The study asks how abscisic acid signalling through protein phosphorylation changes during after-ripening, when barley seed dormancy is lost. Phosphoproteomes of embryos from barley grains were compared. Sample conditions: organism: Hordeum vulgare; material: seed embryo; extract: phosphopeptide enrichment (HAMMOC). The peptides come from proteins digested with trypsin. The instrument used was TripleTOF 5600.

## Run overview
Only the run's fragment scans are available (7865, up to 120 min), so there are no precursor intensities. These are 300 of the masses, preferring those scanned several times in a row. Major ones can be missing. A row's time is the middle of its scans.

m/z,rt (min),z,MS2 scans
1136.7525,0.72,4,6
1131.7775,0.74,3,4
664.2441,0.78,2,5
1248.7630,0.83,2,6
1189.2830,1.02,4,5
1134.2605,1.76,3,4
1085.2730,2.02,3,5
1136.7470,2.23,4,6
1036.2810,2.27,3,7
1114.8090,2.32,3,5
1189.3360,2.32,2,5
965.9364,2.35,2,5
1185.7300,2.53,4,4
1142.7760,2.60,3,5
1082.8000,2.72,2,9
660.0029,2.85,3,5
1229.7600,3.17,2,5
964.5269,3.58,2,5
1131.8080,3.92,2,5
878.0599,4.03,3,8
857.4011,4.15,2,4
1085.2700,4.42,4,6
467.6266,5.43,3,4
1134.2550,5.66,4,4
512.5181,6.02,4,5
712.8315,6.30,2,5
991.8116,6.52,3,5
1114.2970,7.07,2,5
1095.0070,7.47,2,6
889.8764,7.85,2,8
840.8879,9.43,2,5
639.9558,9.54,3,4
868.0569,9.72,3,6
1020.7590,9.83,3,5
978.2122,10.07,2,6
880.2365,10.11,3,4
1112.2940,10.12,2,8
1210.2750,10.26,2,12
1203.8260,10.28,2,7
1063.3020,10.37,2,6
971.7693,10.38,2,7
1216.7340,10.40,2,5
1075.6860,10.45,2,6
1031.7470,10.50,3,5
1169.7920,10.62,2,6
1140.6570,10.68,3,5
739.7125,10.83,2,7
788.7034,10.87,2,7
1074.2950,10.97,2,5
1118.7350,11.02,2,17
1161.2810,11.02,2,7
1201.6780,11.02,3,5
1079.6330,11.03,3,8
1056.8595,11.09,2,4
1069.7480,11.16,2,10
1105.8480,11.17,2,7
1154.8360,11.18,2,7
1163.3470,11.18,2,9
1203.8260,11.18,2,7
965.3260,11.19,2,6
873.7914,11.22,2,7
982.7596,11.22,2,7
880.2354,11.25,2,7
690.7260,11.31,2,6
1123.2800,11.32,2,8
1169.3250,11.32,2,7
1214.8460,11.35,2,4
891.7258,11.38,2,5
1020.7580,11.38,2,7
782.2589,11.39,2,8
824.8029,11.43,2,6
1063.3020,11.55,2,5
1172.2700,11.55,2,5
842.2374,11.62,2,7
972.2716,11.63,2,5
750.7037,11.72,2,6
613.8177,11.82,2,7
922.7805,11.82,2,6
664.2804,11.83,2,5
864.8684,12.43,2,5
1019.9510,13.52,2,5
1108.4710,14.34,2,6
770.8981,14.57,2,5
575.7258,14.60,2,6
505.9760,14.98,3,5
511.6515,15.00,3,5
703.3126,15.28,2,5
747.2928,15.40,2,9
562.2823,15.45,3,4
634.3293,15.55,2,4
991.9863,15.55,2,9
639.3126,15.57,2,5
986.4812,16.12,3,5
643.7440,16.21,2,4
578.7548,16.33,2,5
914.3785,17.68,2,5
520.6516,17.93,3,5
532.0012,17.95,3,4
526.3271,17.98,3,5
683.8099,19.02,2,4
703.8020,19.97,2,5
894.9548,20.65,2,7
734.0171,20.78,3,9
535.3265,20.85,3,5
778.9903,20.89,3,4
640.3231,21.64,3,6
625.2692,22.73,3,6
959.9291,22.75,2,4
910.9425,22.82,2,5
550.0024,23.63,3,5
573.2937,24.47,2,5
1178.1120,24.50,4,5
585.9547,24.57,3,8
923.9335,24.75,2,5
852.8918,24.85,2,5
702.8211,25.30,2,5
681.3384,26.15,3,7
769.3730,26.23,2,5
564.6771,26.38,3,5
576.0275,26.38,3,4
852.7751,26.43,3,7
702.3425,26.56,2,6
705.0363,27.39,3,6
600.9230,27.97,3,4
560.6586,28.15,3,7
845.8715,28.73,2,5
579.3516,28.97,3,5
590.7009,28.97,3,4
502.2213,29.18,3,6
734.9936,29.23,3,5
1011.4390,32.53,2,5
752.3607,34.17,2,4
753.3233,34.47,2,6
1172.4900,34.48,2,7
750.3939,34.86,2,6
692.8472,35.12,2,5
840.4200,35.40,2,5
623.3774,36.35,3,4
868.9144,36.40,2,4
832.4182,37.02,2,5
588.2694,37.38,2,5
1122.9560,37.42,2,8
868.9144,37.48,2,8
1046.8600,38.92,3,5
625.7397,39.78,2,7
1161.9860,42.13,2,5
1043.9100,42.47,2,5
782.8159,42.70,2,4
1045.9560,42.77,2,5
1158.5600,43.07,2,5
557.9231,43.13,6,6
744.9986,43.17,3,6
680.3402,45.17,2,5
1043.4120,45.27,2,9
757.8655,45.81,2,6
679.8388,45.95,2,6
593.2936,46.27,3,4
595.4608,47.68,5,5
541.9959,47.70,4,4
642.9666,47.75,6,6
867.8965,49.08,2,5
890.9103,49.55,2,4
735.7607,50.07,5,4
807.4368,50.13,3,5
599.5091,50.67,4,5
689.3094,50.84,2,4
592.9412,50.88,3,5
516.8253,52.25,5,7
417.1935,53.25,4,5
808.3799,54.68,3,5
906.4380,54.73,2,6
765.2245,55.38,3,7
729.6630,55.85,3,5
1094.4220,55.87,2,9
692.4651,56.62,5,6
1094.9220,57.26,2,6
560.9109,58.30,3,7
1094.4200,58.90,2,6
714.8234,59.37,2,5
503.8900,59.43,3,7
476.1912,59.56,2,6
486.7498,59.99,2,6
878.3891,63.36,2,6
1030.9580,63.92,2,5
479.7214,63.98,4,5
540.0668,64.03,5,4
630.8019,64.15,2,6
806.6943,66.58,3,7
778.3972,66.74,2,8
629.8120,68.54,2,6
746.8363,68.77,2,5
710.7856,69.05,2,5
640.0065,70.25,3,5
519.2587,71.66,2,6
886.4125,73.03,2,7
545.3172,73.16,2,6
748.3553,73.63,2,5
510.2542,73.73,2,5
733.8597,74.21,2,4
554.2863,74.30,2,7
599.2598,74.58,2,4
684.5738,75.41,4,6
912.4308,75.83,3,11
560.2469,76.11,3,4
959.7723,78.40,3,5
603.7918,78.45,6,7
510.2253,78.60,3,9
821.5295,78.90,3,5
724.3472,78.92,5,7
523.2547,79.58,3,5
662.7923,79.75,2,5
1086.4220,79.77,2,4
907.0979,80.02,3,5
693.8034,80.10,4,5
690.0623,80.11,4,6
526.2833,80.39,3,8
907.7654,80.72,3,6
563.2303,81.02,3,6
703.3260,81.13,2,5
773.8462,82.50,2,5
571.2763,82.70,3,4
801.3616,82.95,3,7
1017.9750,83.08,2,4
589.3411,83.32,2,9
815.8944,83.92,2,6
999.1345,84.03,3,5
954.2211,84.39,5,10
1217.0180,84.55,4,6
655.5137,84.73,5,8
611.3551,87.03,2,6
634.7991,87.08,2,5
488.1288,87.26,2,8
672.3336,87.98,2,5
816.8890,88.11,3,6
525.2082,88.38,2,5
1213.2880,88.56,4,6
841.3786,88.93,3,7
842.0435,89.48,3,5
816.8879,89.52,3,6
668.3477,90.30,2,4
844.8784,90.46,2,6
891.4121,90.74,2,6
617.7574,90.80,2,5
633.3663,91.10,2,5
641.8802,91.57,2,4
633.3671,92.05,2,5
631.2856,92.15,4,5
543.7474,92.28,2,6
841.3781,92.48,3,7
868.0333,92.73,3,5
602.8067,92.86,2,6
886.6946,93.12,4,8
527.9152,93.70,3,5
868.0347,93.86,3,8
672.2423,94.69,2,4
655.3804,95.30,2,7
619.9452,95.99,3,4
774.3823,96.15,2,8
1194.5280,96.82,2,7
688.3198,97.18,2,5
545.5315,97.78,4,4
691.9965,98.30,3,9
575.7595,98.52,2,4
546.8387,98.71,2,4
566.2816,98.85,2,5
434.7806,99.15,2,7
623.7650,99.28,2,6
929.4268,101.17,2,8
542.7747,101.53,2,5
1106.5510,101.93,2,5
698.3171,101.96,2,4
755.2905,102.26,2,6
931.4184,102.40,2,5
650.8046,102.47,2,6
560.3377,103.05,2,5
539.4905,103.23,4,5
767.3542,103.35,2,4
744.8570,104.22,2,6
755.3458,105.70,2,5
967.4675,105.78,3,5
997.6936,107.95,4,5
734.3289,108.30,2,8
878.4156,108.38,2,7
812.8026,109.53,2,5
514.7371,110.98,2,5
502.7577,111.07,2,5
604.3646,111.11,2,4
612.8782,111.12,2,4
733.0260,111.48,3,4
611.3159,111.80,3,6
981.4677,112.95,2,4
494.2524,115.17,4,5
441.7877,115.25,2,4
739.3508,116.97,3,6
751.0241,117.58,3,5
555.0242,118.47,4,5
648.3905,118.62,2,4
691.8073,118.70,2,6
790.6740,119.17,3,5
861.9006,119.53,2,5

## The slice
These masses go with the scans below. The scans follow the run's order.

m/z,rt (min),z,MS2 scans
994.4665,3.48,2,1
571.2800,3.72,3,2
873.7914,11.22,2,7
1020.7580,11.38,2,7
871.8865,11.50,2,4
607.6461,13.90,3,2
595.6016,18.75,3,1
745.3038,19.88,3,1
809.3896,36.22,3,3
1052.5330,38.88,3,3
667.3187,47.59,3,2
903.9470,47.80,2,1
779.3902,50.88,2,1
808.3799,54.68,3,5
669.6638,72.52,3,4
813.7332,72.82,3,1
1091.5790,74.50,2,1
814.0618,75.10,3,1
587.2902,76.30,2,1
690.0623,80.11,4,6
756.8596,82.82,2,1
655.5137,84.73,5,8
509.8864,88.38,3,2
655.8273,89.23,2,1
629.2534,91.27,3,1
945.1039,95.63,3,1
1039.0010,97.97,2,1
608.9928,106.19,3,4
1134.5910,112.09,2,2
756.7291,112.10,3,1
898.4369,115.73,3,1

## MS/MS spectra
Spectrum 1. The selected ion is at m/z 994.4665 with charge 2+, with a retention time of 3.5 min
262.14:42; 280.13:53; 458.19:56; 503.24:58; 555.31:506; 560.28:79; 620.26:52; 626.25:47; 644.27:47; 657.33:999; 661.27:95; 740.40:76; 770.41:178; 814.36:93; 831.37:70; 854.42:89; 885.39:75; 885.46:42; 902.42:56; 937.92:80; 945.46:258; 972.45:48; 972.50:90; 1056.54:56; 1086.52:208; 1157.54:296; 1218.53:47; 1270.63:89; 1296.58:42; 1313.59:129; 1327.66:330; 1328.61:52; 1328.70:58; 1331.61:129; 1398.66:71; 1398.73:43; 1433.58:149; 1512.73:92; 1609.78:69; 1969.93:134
Marked peaks: y2 +SR (262.14), y5 +PGS (503.24), y6 +G (560.28), y7 +P (657.33), y8 +L (770.41), y11 +NSD (1086.52), y12 +A (1157.54), y13 +L (1270.63), y14 +G (1327.66), y16 +NA (1512.73), b7 (661.27), b9 +GL (831.37), b10 +A (902.42), b13 +NSD (1218.53), b14 +L (1331.61), b5-H2O (458.19), b9-NH3 (814.36), b10-NH3 (885.39), b14-H2O (1313.59)
Proposed sequence: DSTTANAGLANSDLPGPGSSR, high

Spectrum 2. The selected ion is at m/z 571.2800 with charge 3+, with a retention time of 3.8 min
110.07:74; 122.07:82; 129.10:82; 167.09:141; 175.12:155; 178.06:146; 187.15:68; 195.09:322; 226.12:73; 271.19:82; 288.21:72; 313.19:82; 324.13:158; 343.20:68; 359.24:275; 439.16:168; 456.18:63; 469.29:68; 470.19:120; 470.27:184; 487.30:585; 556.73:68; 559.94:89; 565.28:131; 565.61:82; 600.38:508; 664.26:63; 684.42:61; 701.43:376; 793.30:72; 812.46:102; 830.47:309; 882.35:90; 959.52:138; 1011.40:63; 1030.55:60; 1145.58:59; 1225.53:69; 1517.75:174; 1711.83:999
Marked peaks: y1 +R (175.12), y2 +L (288.21), y3 +A (359.24), y4 +Q (487.30), y5 +L (600.38), y6 +T (701.43), y7 +E (830.47), y8 +E (959.52), y9 +A (1030.55), y10 +D (1145.58), y13 +EDK (1517.75), b2 +GH (195.09), b3 +E (324.13), b4 +D (439.16), b8 (882.35), b9 +E (1011.40), b10 2+ +T (556.73), b11 +L (1225.53), y4-H2O (469.29), y4-NH3 (470.27), y7-H2O (812.46), b6-H2O (664.26), a2 (167.09), p-H2O 3+ (565.28), p-NH3 3+ (565.61), p (1711.83), int LQA (313.19), immonium H (110.07)
Proposed sequence: GHEDKDAEETLQALR, very high

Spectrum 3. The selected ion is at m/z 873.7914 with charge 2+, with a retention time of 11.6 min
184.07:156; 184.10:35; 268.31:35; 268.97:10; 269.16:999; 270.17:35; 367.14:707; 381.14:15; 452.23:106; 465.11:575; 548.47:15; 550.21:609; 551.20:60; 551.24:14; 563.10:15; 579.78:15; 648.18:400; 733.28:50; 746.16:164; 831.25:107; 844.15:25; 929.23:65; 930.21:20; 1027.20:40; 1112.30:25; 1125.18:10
Marked peaks: none made
Proposed sequence: no reliable match

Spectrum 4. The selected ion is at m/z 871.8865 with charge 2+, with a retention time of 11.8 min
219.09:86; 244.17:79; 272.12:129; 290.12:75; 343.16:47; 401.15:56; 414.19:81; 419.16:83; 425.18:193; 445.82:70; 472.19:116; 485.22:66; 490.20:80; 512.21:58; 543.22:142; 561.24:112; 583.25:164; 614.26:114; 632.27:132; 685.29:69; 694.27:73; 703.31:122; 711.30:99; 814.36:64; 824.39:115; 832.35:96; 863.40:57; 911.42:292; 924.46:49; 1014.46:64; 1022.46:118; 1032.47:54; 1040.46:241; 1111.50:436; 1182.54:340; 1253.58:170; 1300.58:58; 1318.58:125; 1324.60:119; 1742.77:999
Marked peaks: y3 +T[Phospho]PK (425.18), y4 +S (512.21), y5 +A (583.25), y6 +Q (711.30), y7 +L (824.39), y8 +S (911.42), y9 +E (1040.46), y10 +A (1111.50), y11 +A (1182.54), y12 +A (1253.58), y13 +A (1324.60), b3 +SMA (290.12), b4 +E (419.16), b5 +A (490.20), b6 +A (561.24), b7 +A (632.27), b8 +A (703.31), b9 +E (832.35), b11 +SL (1032.47), b14 +QAS (1318.58), y6-NH3 (694.27), y9-H2O (1022.46), b4-H2O (401.15), b5-H2O (472.19), b6-H2O (543.22), b7-H2O (614.26), b8-H2O (685.29), b11-H2O (1014.46), b14-H2O (1300.58), p (1742.77), int AEAA (343.16)
Proposed sequence: SMAEAAAAESLQAST[Phospho]PK, high

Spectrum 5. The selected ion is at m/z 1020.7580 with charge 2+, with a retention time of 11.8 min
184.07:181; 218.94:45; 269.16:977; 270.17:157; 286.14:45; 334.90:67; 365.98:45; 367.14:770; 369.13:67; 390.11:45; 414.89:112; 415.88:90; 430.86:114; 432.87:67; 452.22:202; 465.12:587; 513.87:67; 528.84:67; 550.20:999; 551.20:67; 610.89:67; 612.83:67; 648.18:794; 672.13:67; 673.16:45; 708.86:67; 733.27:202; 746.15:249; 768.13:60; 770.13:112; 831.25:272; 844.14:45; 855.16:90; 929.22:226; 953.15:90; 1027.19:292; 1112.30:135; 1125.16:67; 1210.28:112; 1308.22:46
Marked peaks: none made
Proposed sequence: none found

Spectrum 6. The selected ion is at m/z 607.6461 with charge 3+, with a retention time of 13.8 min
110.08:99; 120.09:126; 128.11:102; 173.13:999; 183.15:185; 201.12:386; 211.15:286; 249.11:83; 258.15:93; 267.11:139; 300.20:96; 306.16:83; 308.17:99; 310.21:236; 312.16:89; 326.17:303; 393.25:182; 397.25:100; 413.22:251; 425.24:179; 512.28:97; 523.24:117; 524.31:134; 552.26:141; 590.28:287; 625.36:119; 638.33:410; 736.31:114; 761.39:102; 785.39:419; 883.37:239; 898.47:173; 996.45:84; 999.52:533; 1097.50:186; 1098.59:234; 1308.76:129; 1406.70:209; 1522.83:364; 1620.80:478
Marked peaks: y3 +HEK (413.22), y4 +V (512.28), y6 +GS[Phospho] (736.31), y7 +F (883.37), y8 +L (996.45), y9 +T (1097.50), y12 +PLV (1406.70), y14 +VD (1620.80), b2 +SL (201.12), b3 +V (300.20), b6 +DPL (625.36), y2-H2O (258.15), y6-H3PO4 (638.33), y7-H3PO4 (785.39), y8-H3PO4 (898.47), y9-H3PO4 (999.52), y10-H3PO4 (1098.59), y10-NH3 2+ (590.28), y14-H3PO4 (1522.83), a2 (173.13), int PLV (310.21), int VDP (312.16), int DPL (326.17), int LVDP (425.24)
Proposed sequence: SLVDPLVTLFGS[Phospho]VHEK, very high

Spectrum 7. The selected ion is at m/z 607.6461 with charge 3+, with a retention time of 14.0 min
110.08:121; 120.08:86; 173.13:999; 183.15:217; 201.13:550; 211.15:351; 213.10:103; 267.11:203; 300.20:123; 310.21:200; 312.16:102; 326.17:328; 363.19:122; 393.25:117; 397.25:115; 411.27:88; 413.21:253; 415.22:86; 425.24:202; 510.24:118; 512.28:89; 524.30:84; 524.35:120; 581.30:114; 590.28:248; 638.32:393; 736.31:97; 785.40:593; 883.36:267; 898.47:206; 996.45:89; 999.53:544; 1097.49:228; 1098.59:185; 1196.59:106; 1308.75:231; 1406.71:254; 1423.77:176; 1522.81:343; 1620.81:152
Same precursor as scan 6 and at about the same time. The peaks in common include scan 6's b2, y3, y6, y7, y8, y9, y12 and y14.
Marked peaks: y3 +HEK (413.21), y6 +GS[Phospho]V (736.31), y7 +F (883.36), y8 +L (996.45), y9 +T (1097.49), y10 +V (1196.59), y12 +PL (1406.71), y14 +VD (1620.81), b2 +SL (201.13), b4 +VD (415.22), b5 +P (512.28), y5-H3PO4 (581.30), y6-H3PO4 (638.32), y7-H3PO4 (785.40), y8-H3PO4 (898.47), y9-H3PO4 (999.53), y10-H3PO4 (1098.59), y10-NH3 2+ (590.28), y12-H3PO4 (1308.75), y13-H3PO4 (1423.77), y14-H3PO4 (1522.81), a2 (173.13), int HE (267.11), int PLV (310.21), int VDP (312.16), int DPL (326.17), int PLVTL (524.35), immonium F (120.08)
Proposed sequence: SLVDPLVTLFGS[Phospho]VHEK, very high

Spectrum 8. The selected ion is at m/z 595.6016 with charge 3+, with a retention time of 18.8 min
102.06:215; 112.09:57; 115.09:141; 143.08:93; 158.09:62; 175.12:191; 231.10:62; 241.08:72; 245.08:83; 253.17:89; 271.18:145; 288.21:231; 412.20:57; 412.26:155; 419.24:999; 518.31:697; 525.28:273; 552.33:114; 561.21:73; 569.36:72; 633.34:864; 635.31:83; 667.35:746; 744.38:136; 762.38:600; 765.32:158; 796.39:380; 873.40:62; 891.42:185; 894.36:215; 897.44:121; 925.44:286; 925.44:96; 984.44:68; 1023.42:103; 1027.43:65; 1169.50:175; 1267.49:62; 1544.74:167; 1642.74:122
Marked peaks: y1 +R (175.12), y3 +ML (419.24), y4 +V (518.31), y5 +D (633.34), y6 +E (762.38), y7 +E (891.42), y13 (1642.74), b2 +AA (143.08), b7 (765.32), b8 +E (894.36), b9 +E (1023.42), b11 +ED (1267.49), y2-NH3 (271.18), y6-H2O (744.38), y7-H2O (873.40), y13-H3PO4 (1544.74), b6-H3PO4 (552.33), b7-H3PO4 (667.35), b8-H3PO4 (796.39), b9-H3PO4 (925.44), b11-H3PO4 (1169.50), a2 (115.09), int DE (245.08), immonium E (102.06)
Proposed sequence: AALRAS[Phospho]DEEEDVMLR, very high

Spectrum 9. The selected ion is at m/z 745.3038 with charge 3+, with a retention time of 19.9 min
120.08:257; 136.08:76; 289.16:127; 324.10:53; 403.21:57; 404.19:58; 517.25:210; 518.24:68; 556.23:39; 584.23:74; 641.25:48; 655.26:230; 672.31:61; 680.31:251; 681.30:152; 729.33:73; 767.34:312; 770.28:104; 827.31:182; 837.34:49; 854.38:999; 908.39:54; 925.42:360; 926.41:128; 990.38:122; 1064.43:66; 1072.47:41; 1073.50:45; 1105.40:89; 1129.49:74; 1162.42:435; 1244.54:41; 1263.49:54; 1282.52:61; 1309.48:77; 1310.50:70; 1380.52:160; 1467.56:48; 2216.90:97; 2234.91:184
Marked peaks: y3 +GGR (289.16), y4 +N (403.21), y5 +N (517.25), y6 +Y (680.31), y7 +S (767.34), y8 +S (854.38), y9 +A (925.42), y10 +F (1072.47), y11 +G (1129.49), y12 +D (1244.54), b4 (584.23), b5 +A (655.26), b6 +D (770.28), b7 +G (827.31), b8 +Y (990.38), b9 +D (1105.40), b10 +G (1162.42), b11 +F (1309.48), b12 +A (1380.52), b13 +S (1467.56), y8-NH3 (837.34), y9-NH3 (908.39), b6-H3PO4 (672.31), b7-H3PO4 (729.33), b10-H3PO4 (1064.43), a4 (556.23), immonium F (120.08), immonium Y (136.08)
Proposed sequence: RS[Phospho]PYADGYDGFASSYNNGGR, very high

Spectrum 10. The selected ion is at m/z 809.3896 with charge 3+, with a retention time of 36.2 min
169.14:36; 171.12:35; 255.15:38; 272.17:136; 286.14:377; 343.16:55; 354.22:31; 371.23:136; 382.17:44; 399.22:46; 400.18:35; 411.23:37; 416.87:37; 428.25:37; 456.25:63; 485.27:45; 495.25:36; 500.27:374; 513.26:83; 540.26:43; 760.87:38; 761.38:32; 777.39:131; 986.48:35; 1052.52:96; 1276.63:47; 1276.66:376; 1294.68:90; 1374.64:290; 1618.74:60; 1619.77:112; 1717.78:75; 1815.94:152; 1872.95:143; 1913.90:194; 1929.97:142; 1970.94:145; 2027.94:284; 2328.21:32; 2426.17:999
Marked peaks: y2 +PR (272.17), y4 +PM (500.27), y12 (1374.64), y15 +VED (1717.78), y17 +PV (1913.90), y18 +G (1970.94), y19 +G (2027.94), b3 +LGD (286.14), b4 +L (399.22), b5 +G (456.25), b6 +G (513.26), b11 (1052.52), y12-H3PO4 (1276.66), y14-H3PO4 2+ (760.87), y17-H3PO4 (1815.94), y18-H3PO4 (1872.95), y19-H3PO4 (1929.97), b6-H2O (495.25), a4 (371.23), a5 (428.25), int GDLG (343.16)
Proposed sequence: LGDLGGPVVEDPAAPNSRT[Phospho]PMPR, moderate; or LGDLGGPVVEDPAAPNS[Phospho]RTPMPR, very low
The doubt is over which residue is modified.

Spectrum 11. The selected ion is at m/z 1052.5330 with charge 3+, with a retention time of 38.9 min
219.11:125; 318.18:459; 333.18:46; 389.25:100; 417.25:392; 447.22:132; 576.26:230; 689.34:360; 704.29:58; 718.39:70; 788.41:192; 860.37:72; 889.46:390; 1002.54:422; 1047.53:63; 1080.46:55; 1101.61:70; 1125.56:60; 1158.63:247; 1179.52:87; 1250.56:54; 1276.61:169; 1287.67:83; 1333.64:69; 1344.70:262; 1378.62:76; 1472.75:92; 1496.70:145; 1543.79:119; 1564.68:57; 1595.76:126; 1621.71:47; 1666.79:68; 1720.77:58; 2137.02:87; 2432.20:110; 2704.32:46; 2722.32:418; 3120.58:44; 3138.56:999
Marked peaks: none made
Proposed sequence: unknown

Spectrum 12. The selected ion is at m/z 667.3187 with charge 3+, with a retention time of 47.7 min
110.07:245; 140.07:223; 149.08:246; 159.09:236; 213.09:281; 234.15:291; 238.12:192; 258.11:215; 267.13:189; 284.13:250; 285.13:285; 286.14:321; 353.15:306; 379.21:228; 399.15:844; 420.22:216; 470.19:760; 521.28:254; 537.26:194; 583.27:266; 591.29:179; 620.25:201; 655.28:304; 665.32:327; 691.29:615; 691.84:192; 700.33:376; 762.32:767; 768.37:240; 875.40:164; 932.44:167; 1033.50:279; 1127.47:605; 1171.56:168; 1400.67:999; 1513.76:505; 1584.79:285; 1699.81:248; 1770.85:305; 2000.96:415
Marked peaks: y2 +SK (234.15), y3 +W (420.22), y4 +T (521.28), y7 +TFY (932.44), y8 +T (1033.50), y12 2+ (700.33), b2-H2O (213.09), b3-H2O (284.13), b4-H2O (399.15), b5-H2O (470.19), b6-H2O (583.27), int ADA (258.11), immonium H (110.07), immonium W (159.09)
Proposed sequence: ETADAIASAHTTFYTWSK, high

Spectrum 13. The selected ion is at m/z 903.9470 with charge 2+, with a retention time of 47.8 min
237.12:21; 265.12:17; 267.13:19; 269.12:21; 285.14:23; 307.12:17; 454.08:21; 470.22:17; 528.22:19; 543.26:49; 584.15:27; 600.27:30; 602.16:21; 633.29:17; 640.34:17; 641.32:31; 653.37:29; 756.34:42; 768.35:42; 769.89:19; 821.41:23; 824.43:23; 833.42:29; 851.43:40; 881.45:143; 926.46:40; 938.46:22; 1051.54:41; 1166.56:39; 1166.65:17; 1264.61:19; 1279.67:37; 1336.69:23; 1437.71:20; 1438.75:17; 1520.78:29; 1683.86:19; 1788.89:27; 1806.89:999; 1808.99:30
Marked peaks: y5 (528.22), y6 +L (641.32), y7 +D (756.34), y9 +GI (926.46), b6 (543.26), b7 +G (600.27), b9 +PA (768.35), b10 +I (881.45), b11 +G (938.46), b12 +I (1051.54), b13 +D (1166.56), b14 +L (1279.67), b14 2+ (640.34), b15 +G (1336.69), b16 +T (1437.71), b17 2+ +T (769.89), b18 2+ +Y (851.43), b17-H2O (1520.78), b18-H2O (1683.86), p (1806.89)
Proposed sequence: GGNKGEGPAIGIDLGTTYS, very high

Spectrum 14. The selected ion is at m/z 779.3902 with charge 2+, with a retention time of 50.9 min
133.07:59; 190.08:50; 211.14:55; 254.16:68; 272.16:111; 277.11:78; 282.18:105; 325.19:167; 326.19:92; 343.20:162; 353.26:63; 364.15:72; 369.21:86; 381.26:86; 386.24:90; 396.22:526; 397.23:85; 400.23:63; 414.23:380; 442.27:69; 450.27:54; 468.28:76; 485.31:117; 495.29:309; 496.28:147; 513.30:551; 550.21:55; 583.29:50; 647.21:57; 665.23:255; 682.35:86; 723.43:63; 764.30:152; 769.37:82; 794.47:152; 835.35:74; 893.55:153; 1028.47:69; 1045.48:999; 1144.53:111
Marked peaks: y2 +GN (190.08), y3 +S (277.11), y4 +S (364.15), y6 +GE (550.21), y7 +D (665.23), y8 +V (764.30), y9 +A (835.35), y11 +PL (1045.48), y12 +V (1144.53), b3 +SLA (272.16), b4 +A (343.20), b5 +A (414.23), b6 +V (513.30), b8 +PL (723.43), b9 +A (794.47), b10 +V (893.55), y7-H2O (647.21), y11-NH3 (1028.47), b4-H2O (325.19), b5-H2O (396.22), b6-H2O (495.29), a6 (485.31), int PL (211.14), int PLA (282.18)
Proposed sequence: SLAAAVPLAVDGESSGN, very high

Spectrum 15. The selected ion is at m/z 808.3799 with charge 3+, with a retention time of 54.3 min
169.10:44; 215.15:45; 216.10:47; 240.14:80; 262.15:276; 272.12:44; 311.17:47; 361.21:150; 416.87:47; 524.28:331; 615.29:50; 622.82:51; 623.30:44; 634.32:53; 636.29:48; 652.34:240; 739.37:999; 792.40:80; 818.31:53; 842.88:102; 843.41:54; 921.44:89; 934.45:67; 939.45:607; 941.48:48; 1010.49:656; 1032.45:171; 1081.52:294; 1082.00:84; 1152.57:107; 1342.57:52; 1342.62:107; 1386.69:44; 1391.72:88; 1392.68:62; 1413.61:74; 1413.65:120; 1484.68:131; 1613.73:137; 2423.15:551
Marked peaks: y2 +SR (262.15), y3 +V (361.21), y4 +Y (524.28), y5 +Q (652.34), y6 +S (739.37), y8 +EA (939.45), y9 +A (1010.49), y10 +A (1081.52), y11 +A (1152.57), b9 (1032.45), b12 2+ +PAA (636.29), b13 +A (1342.62), b14 +A (1413.65), b15 +A (1484.68), b16 +E (1613.73), b17 2+ +A (842.88), y5-H2O (634.32), y7-H2O (792.40), y8-H2O (921.44), b9-H3PO4 (934.45), b13-H3PO4 2+ (622.82), b15-H3PO4 (1386.69), int PA (169.10), int AAE (272.12)
Proposed sequence: LTSES[Phospho]PTHVPAAAAAEASQYVSR, moderate; or LTS[Phospho]ESPTHVPAAAAAEASQYVSR, very low; or LT[Phospho]SESPTHVPAAAAAEASQYVSR, very low; or LTSESPT[Phospho]HVPAAAAAEASQYVSR, very low
The doubt is over which residue is modified.

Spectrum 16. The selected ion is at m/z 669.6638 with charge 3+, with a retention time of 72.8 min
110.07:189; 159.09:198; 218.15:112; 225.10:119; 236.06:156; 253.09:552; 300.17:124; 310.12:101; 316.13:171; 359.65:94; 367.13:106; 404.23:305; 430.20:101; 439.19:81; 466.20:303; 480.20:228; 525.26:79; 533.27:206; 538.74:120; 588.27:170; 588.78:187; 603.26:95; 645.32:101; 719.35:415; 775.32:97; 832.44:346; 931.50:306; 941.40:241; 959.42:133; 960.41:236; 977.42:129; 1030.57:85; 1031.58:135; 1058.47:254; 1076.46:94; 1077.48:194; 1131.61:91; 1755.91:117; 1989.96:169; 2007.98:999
Marked peaks: y2 +AK (218.15), y3 +W (404.23), y4 +E (533.27), y5 +W (719.35), y6 +L (832.44), y7 +V (931.50), y8 +V (1030.57), y9 +T (1131.61), b2 +DH (253.09), b3 +G (310.12), b4 +G (367.13), b5 +V (466.20), b6 +H (603.26), b7 2+ +D (359.65), b8 +G (775.32), b10 +TT (977.42), b11 +V (1076.46), b11 2+ (538.74), b12 2+ +V (588.27), b10-H2O 2+ (480.20), b11-H2O (1058.47), a2 (225.10), int LW (300.17), int WE (316.13), immonium H (110.07), immonium W (159.09)
Proposed sequence: DHGGVHDGTTVVLWEWAK, very high

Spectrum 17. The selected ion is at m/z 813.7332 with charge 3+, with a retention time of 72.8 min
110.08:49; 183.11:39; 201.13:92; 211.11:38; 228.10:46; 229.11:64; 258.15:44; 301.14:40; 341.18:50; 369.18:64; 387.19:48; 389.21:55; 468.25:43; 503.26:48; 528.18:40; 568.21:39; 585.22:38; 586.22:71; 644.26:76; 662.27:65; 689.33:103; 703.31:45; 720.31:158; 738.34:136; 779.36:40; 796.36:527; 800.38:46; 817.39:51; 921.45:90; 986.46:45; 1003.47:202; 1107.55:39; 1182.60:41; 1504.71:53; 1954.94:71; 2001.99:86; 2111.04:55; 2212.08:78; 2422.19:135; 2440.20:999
Marked peaks: y4 (389.21), y5 +N (503.26), y6 +W (689.33), y7 +Q (817.39), y8 +W (1003.47), b4 (387.19), y7-NH3 (800.38), y8-NH3 (986.46), b2-H2O (211.11), b4-H2O (369.18), b5-H2O (468.25), b11-H2O (1182.60), a2 (201.13)
Proposed sequence: EVTGVLYHEATHVWQWNGQGK, high

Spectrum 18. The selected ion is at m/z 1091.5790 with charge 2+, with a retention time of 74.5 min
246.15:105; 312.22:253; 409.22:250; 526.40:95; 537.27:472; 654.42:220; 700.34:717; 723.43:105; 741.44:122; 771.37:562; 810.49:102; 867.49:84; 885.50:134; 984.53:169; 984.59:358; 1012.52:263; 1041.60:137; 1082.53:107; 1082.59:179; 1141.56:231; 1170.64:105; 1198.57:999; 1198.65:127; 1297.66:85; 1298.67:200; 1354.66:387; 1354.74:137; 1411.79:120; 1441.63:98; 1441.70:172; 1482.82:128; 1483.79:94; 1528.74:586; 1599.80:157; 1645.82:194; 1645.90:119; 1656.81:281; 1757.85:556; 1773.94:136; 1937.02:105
Marked peaks: y3 +YAR (409.22), y4 +Q (537.27), y5 +Y (700.34), y6 +A (771.37), y8 +QI (1012.52), y9 +E (1141.56), y10 +G (1198.57), y11 +V (1297.66), y12 +G (1354.66), y13 +S (1441.70), y14 +S (1528.74), y15 +A (1599.80), y16 +G (1656.81), y17 +T (1757.85), b3 +VVL (312.22), b7 (654.42), b8 +S (741.44), b10 +SG (885.50), b11 +V (984.59), b12 +G (1041.60), b13 +E (1170.64), b14 +Q (1298.67), b15 +I (1411.79), b16 +A (1482.82), b17 +Y (1645.90), b18 +Q (1773.94), b19 +Y (1937.02), b8-H2O (723.43), b9-H2O (810.49), b10-H2O (867.49), p-H2O 2+ (1082.59)
Proposed sequence: VVLITGASSGVGEQIAYQYAR, very high

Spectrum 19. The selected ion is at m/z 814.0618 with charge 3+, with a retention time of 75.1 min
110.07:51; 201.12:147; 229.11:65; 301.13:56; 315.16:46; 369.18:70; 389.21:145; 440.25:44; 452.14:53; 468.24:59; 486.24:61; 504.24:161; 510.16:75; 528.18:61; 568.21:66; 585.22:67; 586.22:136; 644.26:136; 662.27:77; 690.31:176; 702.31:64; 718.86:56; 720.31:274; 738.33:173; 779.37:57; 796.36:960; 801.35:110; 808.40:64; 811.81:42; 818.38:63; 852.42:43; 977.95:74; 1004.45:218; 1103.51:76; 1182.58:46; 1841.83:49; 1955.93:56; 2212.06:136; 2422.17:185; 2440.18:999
Compared with scan 17, the neutral mass is about 0.99 Da heavier. The peaks in common include scan 17's y4. Shifted by that mass: that scan's y5 to 504.24, y6 to 690.31, y7 to 818.38, y8 to 1004.45.
Marked peaks: y4 (389.21), y5 +N[Deamidated] (504.24), y6 +W (690.31), y7 +Q (818.38), y8 +W (1004.45), y9 +V (1103.51), y15 (1841.83), y16 2+ +L (977.95), y19 +TGV (2212.06), b2 +EV (229.11), b5 +TGV (486.24), b13 2+ (718.86), y3-NH3 (315.16), y7-NH3 (801.35), b4-H2O (369.18), b5-H2O (468.24), b11-H2O (1182.58), a2 (201.12), p-NH3 3+ (808.40), immonium H (110.07)
Proposed sequence: EVTGVLYHEATHVWQWN[Deamidated]GQGK, high

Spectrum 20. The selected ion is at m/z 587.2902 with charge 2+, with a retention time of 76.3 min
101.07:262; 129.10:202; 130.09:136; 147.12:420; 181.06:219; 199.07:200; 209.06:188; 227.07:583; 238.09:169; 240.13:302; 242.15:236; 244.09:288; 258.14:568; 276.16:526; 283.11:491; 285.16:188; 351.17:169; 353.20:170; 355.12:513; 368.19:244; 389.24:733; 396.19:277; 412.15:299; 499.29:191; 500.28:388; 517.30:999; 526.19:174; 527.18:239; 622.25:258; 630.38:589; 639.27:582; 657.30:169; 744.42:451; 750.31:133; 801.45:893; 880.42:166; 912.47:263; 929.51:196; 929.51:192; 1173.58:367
Marked peaks: y2 +EK (276.16), y3 +I (389.24), y4 +Q (517.30), y5 +I (630.38), y6 +N (744.42), y7 +G (801.45), y8 +Q (929.51), y1-H2O (129.10), y2-H2O (258.14), y4-H2O (499.29), y4-NH3 (500.28), y8-NH3 (912.47), b2-H2O (227.07), b3-H2O (355.12), b4-H2O (412.15), b5-H2O (526.19), b5-NH3 (527.18), b6-H2O (639.27), b8-H2O (880.42), p (1173.58), int GNI (285.16)
Proposed sequence: EDQGNIQIEK, very high

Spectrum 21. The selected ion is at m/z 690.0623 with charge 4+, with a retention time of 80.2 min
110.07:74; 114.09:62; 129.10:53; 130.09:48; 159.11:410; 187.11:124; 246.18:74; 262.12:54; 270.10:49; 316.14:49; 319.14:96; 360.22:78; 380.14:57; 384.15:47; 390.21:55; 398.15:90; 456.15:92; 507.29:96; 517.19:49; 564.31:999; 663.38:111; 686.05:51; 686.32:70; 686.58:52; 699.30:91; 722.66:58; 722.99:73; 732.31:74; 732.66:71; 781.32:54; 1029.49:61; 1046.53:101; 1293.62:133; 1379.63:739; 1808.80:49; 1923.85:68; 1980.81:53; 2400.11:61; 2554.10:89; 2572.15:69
Marked peaks: none made
Proposed sequence: no reliable match

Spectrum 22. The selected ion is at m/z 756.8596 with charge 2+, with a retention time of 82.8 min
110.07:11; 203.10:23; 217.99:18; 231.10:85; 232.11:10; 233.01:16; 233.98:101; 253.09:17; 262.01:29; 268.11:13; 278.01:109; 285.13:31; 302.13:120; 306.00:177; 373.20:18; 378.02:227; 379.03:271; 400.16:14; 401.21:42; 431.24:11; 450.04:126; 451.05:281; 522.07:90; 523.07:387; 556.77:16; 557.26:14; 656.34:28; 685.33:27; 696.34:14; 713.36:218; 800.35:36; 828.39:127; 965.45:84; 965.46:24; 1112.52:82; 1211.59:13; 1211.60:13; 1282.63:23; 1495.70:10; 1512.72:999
Marked peaks: y3 +QQR (431.24), y5 +PQ (656.34), y6 +G (713.36), y7 +D (828.39), y8 +H (965.46), y9 +F (1112.52), y9 2+ (556.77), y10 +V (1211.59), y11 +A (1282.63), b2 +TE (231.10), b3 +A (302.13), b4 +V (401.21), b6 +FH (685.33), b7 +D (800.35), y6-NH3 (696.34), a2 (203.10), p (1512.72), int FHD (400.16), immonium H (110.07)
Proposed sequence: TEAVFHDGPQQQR, very high

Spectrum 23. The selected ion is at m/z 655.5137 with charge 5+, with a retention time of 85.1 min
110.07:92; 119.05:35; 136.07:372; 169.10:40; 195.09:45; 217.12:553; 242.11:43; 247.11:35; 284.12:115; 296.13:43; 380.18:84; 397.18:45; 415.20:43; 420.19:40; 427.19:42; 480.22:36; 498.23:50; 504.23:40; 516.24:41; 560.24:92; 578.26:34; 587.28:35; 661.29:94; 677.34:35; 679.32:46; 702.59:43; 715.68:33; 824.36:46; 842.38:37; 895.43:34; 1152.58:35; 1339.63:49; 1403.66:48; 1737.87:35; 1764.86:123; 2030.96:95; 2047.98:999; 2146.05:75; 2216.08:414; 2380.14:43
Marked peaks: y2 +PT (217.12), y3 +Y (380.18), y10 (895.43), b2 +HG (195.09), b3 +T (296.13), b5 +AH (504.23), b18 (1764.86), b21 +PAD (2047.98), b22 3+ +P (715.68), b23 +A (2216.08), b6-H2O (587.28), b21-NH3 (2030.96), b28-NH3 2+ (1339.63), b30-NH3 2+ (1403.66), int PA (169.10), int PAD (284.12), immonium H (110.07), immonium Y (136.07)
Proposed sequence: HGTAHTGPHGHHRPAAAAPADPAYTGTGAGAYPT, high

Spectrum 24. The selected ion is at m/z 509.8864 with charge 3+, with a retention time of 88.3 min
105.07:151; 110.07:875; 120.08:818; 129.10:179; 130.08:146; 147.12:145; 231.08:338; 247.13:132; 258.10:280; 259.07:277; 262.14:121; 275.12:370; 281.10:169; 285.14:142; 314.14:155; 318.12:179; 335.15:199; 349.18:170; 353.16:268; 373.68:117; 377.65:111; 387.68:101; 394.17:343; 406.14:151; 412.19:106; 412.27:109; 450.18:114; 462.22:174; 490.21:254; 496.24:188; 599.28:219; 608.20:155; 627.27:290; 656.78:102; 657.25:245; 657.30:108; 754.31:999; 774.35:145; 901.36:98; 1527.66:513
Marked peaks: y2 +C[Carbamidomethyl]R (335.15), y3 +D (450.18), y4 2+ +V (275.12), y6 +QP (774.35), y6 2+ (387.68), b6 (754.31), b6 2+ (377.65), b8 2+ +QP (490.21), y2-NH3 (318.12), b3-H2O (406.14)
Proposed sequence: KS[Phospho]QC[Carbamidomethyl]VAQPVDC[Carbamidomethyl]R, high

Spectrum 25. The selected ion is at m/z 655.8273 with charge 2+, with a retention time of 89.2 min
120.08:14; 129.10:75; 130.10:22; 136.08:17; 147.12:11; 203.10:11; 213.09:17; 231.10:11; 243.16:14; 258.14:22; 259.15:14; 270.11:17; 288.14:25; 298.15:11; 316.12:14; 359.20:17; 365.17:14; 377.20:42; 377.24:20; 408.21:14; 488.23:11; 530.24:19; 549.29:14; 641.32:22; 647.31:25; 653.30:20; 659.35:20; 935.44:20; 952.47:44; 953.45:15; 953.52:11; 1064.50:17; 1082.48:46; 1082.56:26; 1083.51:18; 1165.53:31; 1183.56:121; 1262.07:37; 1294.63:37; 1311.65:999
Marked peaks: y1 +K (147.12), y3 +TE (377.20), y8 (952.47), b3 +KTE (359.20), y2-H2O (258.14), y4-H2O (488.23), y8-NH3 (935.44), y10-NH3 (1165.53), b6-NH3 (641.32), p-NH3 2+ (647.31), immonium F (120.08)
Proposed sequence: KTEGELFETEK, high

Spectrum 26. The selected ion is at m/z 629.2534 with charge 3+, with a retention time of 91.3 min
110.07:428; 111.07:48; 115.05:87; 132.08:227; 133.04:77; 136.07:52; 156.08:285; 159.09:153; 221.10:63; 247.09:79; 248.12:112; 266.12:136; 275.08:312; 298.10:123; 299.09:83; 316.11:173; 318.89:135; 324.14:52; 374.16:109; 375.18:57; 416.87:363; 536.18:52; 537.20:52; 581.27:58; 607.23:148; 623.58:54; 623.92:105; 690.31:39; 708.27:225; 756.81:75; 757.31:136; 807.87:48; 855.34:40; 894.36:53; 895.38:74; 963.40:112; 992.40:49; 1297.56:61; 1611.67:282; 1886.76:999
Marked peaks: y1 +H (156.08), y2 +C[Carbamidomethyl] (316.11), y4 +GY (536.18), y5 +A (607.23), y6 +T (708.27), y7 +W (894.36), y13 2+ (756.81), y14 +V (1611.67), b2 +NC[Carbamidomethyl] (275.08), b8 (855.34), b9 +H (992.40), p-NH3 3+ (623.58), int HGA (266.12), int HW (324.14), immonium H (110.07), immonium Y (136.07), immonium W (159.09), y13 2+ isotope (757.31)
Proposed sequence: NC[Carbamidomethyl]VSEHGAHWTAGYC[Carbamidomethyl]H, very high

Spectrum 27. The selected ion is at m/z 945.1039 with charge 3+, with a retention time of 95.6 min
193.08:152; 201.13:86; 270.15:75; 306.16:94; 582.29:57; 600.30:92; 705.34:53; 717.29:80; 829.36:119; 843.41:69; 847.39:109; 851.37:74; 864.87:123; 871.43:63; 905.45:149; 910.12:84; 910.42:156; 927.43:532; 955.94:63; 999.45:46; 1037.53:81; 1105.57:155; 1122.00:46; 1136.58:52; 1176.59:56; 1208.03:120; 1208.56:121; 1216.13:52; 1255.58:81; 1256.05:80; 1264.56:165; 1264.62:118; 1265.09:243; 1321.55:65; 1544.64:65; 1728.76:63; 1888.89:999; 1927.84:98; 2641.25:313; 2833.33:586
Marked peaks: y3 +ISS (306.16), y7 (705.34), y9 +SL (905.45), y11 +SL (1105.57), y12 +A (1176.59), b13 (1544.64), b14 2+ +L (829.36), b15 +A (1728.76), b15 2+ (864.87), b20 2+ (1122.00), b22 2+ +DG (1208.03), b23 2+ +L (1264.56), b24 +I (2641.25), y23-H2O 2+ (1265.09), b17-H2O 2+ (955.94), b18-H2O 2+ (999.45), b23-H2O 2+ (1255.58), b23-NH3 2+ (1256.05)
Proposed sequence: SAQQHTNQS[Phospho]PEQQLASLSLNDGLISS, low; or S[Phospho]AQQHTNQSPEQQLASLSLNDGLISS, very low; or SAQQHT[Phospho]NQSPEQQLASLSLNDGLISS, very low
The doubt is over which residue is modified.

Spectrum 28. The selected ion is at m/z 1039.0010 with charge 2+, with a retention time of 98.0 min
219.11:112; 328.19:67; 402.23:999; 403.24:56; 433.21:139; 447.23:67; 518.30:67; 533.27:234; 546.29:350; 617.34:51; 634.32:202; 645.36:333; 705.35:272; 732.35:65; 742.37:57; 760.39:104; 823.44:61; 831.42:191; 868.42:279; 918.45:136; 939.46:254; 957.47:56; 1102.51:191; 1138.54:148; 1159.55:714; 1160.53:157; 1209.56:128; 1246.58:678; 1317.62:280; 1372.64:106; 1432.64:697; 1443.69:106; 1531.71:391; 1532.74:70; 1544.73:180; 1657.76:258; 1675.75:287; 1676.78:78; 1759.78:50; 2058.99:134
Marked peaks: y4 (402.23), y5 +M (533.27), y6 +T (634.32), y7 +A (705.35), y8 +Y (868.42), y9 +A (939.46), y10 +Y (1102.51), y11 +G (1159.55), y12 +S (1246.58), y13 +A (1317.62), y14 +D (1432.64), y15 +V (1531.71), b2 +AF (219.11), b4 +VD (433.21), b5 +L (546.29), b6 +V (645.36), b7 +D (760.39), b8 +A (831.42), b9 +S (918.45), b11 +GY (1138.54), b12 +A (1209.56), b13 +Y (1372.64), b14 +A (1443.69), b15 +T (1544.73), b16 +M (1675.75), b7-H2O (742.37), b10-H2O (957.47), b16-H2O (1657.76), int VDL (328.19)
Proposed sequence: AFVDLVDASGYAYATMPSAK, very high

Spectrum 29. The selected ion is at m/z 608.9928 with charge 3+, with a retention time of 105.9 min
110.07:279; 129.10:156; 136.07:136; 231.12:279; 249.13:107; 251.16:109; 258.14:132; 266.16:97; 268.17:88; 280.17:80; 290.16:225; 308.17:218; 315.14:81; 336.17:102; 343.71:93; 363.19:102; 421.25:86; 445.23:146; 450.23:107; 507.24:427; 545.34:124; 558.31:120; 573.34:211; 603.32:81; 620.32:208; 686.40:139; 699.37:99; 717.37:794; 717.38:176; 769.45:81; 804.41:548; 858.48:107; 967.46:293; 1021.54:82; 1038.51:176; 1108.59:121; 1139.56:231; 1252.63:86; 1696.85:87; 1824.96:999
Marked peaks: y3 +SEK (363.19), y4 +S (450.23), y5 +G (507.24), y6 +L (620.32), y7 +P (717.38), y8 +S (804.41), y9 +Y (967.46), y10 +A (1038.51), y11 +T (1139.56), y12 +I (1252.63), y16 (1696.85), b2 +KH (266.16), b6 (686.40), b6 2+ (343.71), b8 +TA (858.48), b9 +Y (1021.54), b10 +S (1108.59), b11 2+ +P (603.32), y1-H2O (129.10), y2-H2O (258.14), y7-H2O (699.37), b2-NH3 (249.13), b7-H2O (769.45), p (1824.96), int PLG (268.17), int HGI (308.17), int GIHI (421.25), int HGIH (445.23), immonium Y (136.07)
Proposed sequence: KHGIHITAYSPLGSSEK, very high

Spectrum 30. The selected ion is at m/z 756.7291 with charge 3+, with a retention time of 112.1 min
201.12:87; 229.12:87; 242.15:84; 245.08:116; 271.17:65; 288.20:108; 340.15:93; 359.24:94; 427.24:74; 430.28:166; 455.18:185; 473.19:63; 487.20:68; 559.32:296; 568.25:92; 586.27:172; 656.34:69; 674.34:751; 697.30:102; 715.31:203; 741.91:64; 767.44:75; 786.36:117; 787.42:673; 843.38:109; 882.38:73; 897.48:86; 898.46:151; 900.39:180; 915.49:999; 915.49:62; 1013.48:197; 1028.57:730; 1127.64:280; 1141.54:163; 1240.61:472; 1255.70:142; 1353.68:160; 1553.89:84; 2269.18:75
Marked peaks: y2 +LR (288.20), y3 +A (359.24), y4 +A (430.28), y5 +E (559.32), y6 +D (674.34), y7 +I (787.42), y8 +Q (915.49), y9 +I (1028.57), y10 +V (1127.64), y11 +Q (1255.70), y14 2+ +GGI (741.91), y15 +A (1553.89), b2 +EV (229.12), b4 +ED (473.19), b5 +L (586.27), b6 +E (715.31), b7 +A (786.36), b8 +G (843.38), b9 +G (900.39), b10 +I (1013.48), b11 +Q (1141.54), b12 +V (1240.61), b13 +I (1353.68), y2-NH3 (271.17), y6-H2O (656.34), y8-H2O (897.48), y8-NH3 (898.46), b3-H2O (340.15), b4-H2O (455.18), b5-H2O (568.25), b6-H2O (697.30), b9-H2O (882.38), a2 (201.12), int IQ (242.15), int ED (245.08), int EDLE (487.20)
Proposed sequence: EVEDLEAGGIQVIQIDEAALR, very high

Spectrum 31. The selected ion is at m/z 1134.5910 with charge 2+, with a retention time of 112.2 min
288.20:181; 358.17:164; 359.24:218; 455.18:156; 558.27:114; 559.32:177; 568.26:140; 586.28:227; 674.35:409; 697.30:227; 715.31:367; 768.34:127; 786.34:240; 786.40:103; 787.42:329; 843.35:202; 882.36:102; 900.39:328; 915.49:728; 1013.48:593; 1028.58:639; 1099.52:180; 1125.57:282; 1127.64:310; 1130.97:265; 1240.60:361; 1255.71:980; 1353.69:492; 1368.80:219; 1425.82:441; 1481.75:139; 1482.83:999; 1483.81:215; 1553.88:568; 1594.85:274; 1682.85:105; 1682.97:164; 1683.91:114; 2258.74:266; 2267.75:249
The same neutral mass as scan 30, in a different charge state and at about the same time. The peaks in common include that scan's y5, y6, y7, y8, y9, y10, y11 and y15.
Marked peaks: y2 +LR (288.20), y3 +A (359.24), y5 +EA (559.32), y6 +D (674.35), y7 +I (787.42), y8 +Q (915.49), y9 +I (1028.58), y10 +V (1127.64), y11 +Q (1255.71), y12 +I (1368.80), y13 +G (1425.82), y14 +G (1482.83), y15 +A (1553.88), b3 +EVE (358.17), b5 +DL (586.28), b6 +E (715.31), b7 +A (786.34), b9 +GG (900.39), b10 +I (1013.48), b12 +QV (1240.60), b13 +I (1353.69), b14 +Q (1481.75), b15 +I (1594.85), b4-H2O (455.18), b5-H2O (568.26), b6-H2O (697.30), b7-H2O (768.34), p-H2O 2+ (1125.57)
Proposed sequence: EVEDLEAGGIQVIQIDEAALR, very high

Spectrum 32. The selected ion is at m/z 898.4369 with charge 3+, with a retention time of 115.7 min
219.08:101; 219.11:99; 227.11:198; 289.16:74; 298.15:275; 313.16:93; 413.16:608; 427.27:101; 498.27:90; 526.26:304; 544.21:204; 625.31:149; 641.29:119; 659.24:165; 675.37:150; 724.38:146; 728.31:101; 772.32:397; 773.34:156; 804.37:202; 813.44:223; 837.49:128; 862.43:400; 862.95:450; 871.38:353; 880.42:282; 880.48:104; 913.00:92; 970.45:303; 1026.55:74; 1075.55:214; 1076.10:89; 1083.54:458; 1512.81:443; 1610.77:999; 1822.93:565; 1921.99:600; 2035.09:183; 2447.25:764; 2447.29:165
Marked peaks: y2 +NR (289.16), y5 +FRT[Phospho] (773.34), y14 (1610.77), y15 2+ +L (862.43), y16 +V (1822.93), y17 +V (1921.99), y18 +I (2035.09), y19 2+ +D (1075.55), y22 +PEA (2447.25), b5 (544.21), b6 +D (659.24), b7 +I (772.32), b8 +V (871.38), b9 +V (970.45), b10 +L (1083.54), y5-H3PO4 (675.37), y10-NH3 2+ (641.29), y14-H3PO4 (1512.81), y15-H3PO4 2+ (813.44), y19-H3PO4 2+ (1026.55), a2 (219.08), int PEAD (413.16)
Proposed sequence: DMPEADIVVLPAGSPVTLDFRT[Phospho]NR, moderate; or DMPEADIVVLPAGS[Phospho]PVTLDFRTNR, very low
The doubt is over which residue is modified.

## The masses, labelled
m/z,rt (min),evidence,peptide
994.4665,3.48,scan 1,DSTTANAGLANSDLPGPGSSR
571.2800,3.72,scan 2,GHEDKDAEETLQALR
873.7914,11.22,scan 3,no label
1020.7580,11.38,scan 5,no label
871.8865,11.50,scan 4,SMAEAAAAESLQAST[Phospho]PK
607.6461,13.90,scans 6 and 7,SLVDPLVTLFGS[Phospho]VHEK
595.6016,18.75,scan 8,AALRAS[Phospho]DEEEDVMLR
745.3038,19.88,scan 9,RS[Phospho]PYADGYDGFASSYNNGGR
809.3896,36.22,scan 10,LGDLGGPVVEDPAAPNSRT[Phospho]PMPR (site uncertain)
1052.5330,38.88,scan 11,no label
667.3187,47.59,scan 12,ETADAIASAHTTFYTWSK
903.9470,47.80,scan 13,GGNKGEGPAIGIDLGTTYS
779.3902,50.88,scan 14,SLAAAVPLAVDGESSGN
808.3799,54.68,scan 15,LTSES[Phospho]PTHVPAAAAAEASQYVSR (site uncertain)
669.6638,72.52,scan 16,DHGGVHDGTTVVLWEWAK
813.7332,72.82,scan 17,EVTGVLYHEATHVWQWNGQGK
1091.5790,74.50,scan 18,VVLITGASSGVGEQIAYQYAR
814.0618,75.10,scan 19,EVTGVLYHEATHVWQWN[Deamidated]GQGK
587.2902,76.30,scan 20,EDQGNIQIEK
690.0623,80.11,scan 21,no label
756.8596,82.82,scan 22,TEAVFHDGPQQQR
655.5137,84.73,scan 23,HGTAHTGPHGHHRPAAAAPADPAYTGTGAGAYPT
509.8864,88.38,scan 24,KS[Phospho]QC[Carbamidomethyl]VAQPVDC[Carbamidomethyl]R
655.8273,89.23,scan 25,KTEGELFETEK
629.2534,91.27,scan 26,NC[Carbamidomethyl]VSEHGAHWTAGYC[Carbamidomethyl]H
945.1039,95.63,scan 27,SAQQHTNQS[Phospho]PEQQLASLSLNDGLISS (site uncertain)
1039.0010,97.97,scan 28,AFVDLVDASGYAYATMPSAK
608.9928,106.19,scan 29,KHGIHITAYSPLGSSEK
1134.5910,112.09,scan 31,EVEDLEAGGIQVIQIDEAALR
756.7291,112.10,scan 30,EVEDLEAGGIQVIQIDEAALR
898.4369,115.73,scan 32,DMPEADIVVLPAGSPVTLDFRT[Phospho]NR (site uncertain)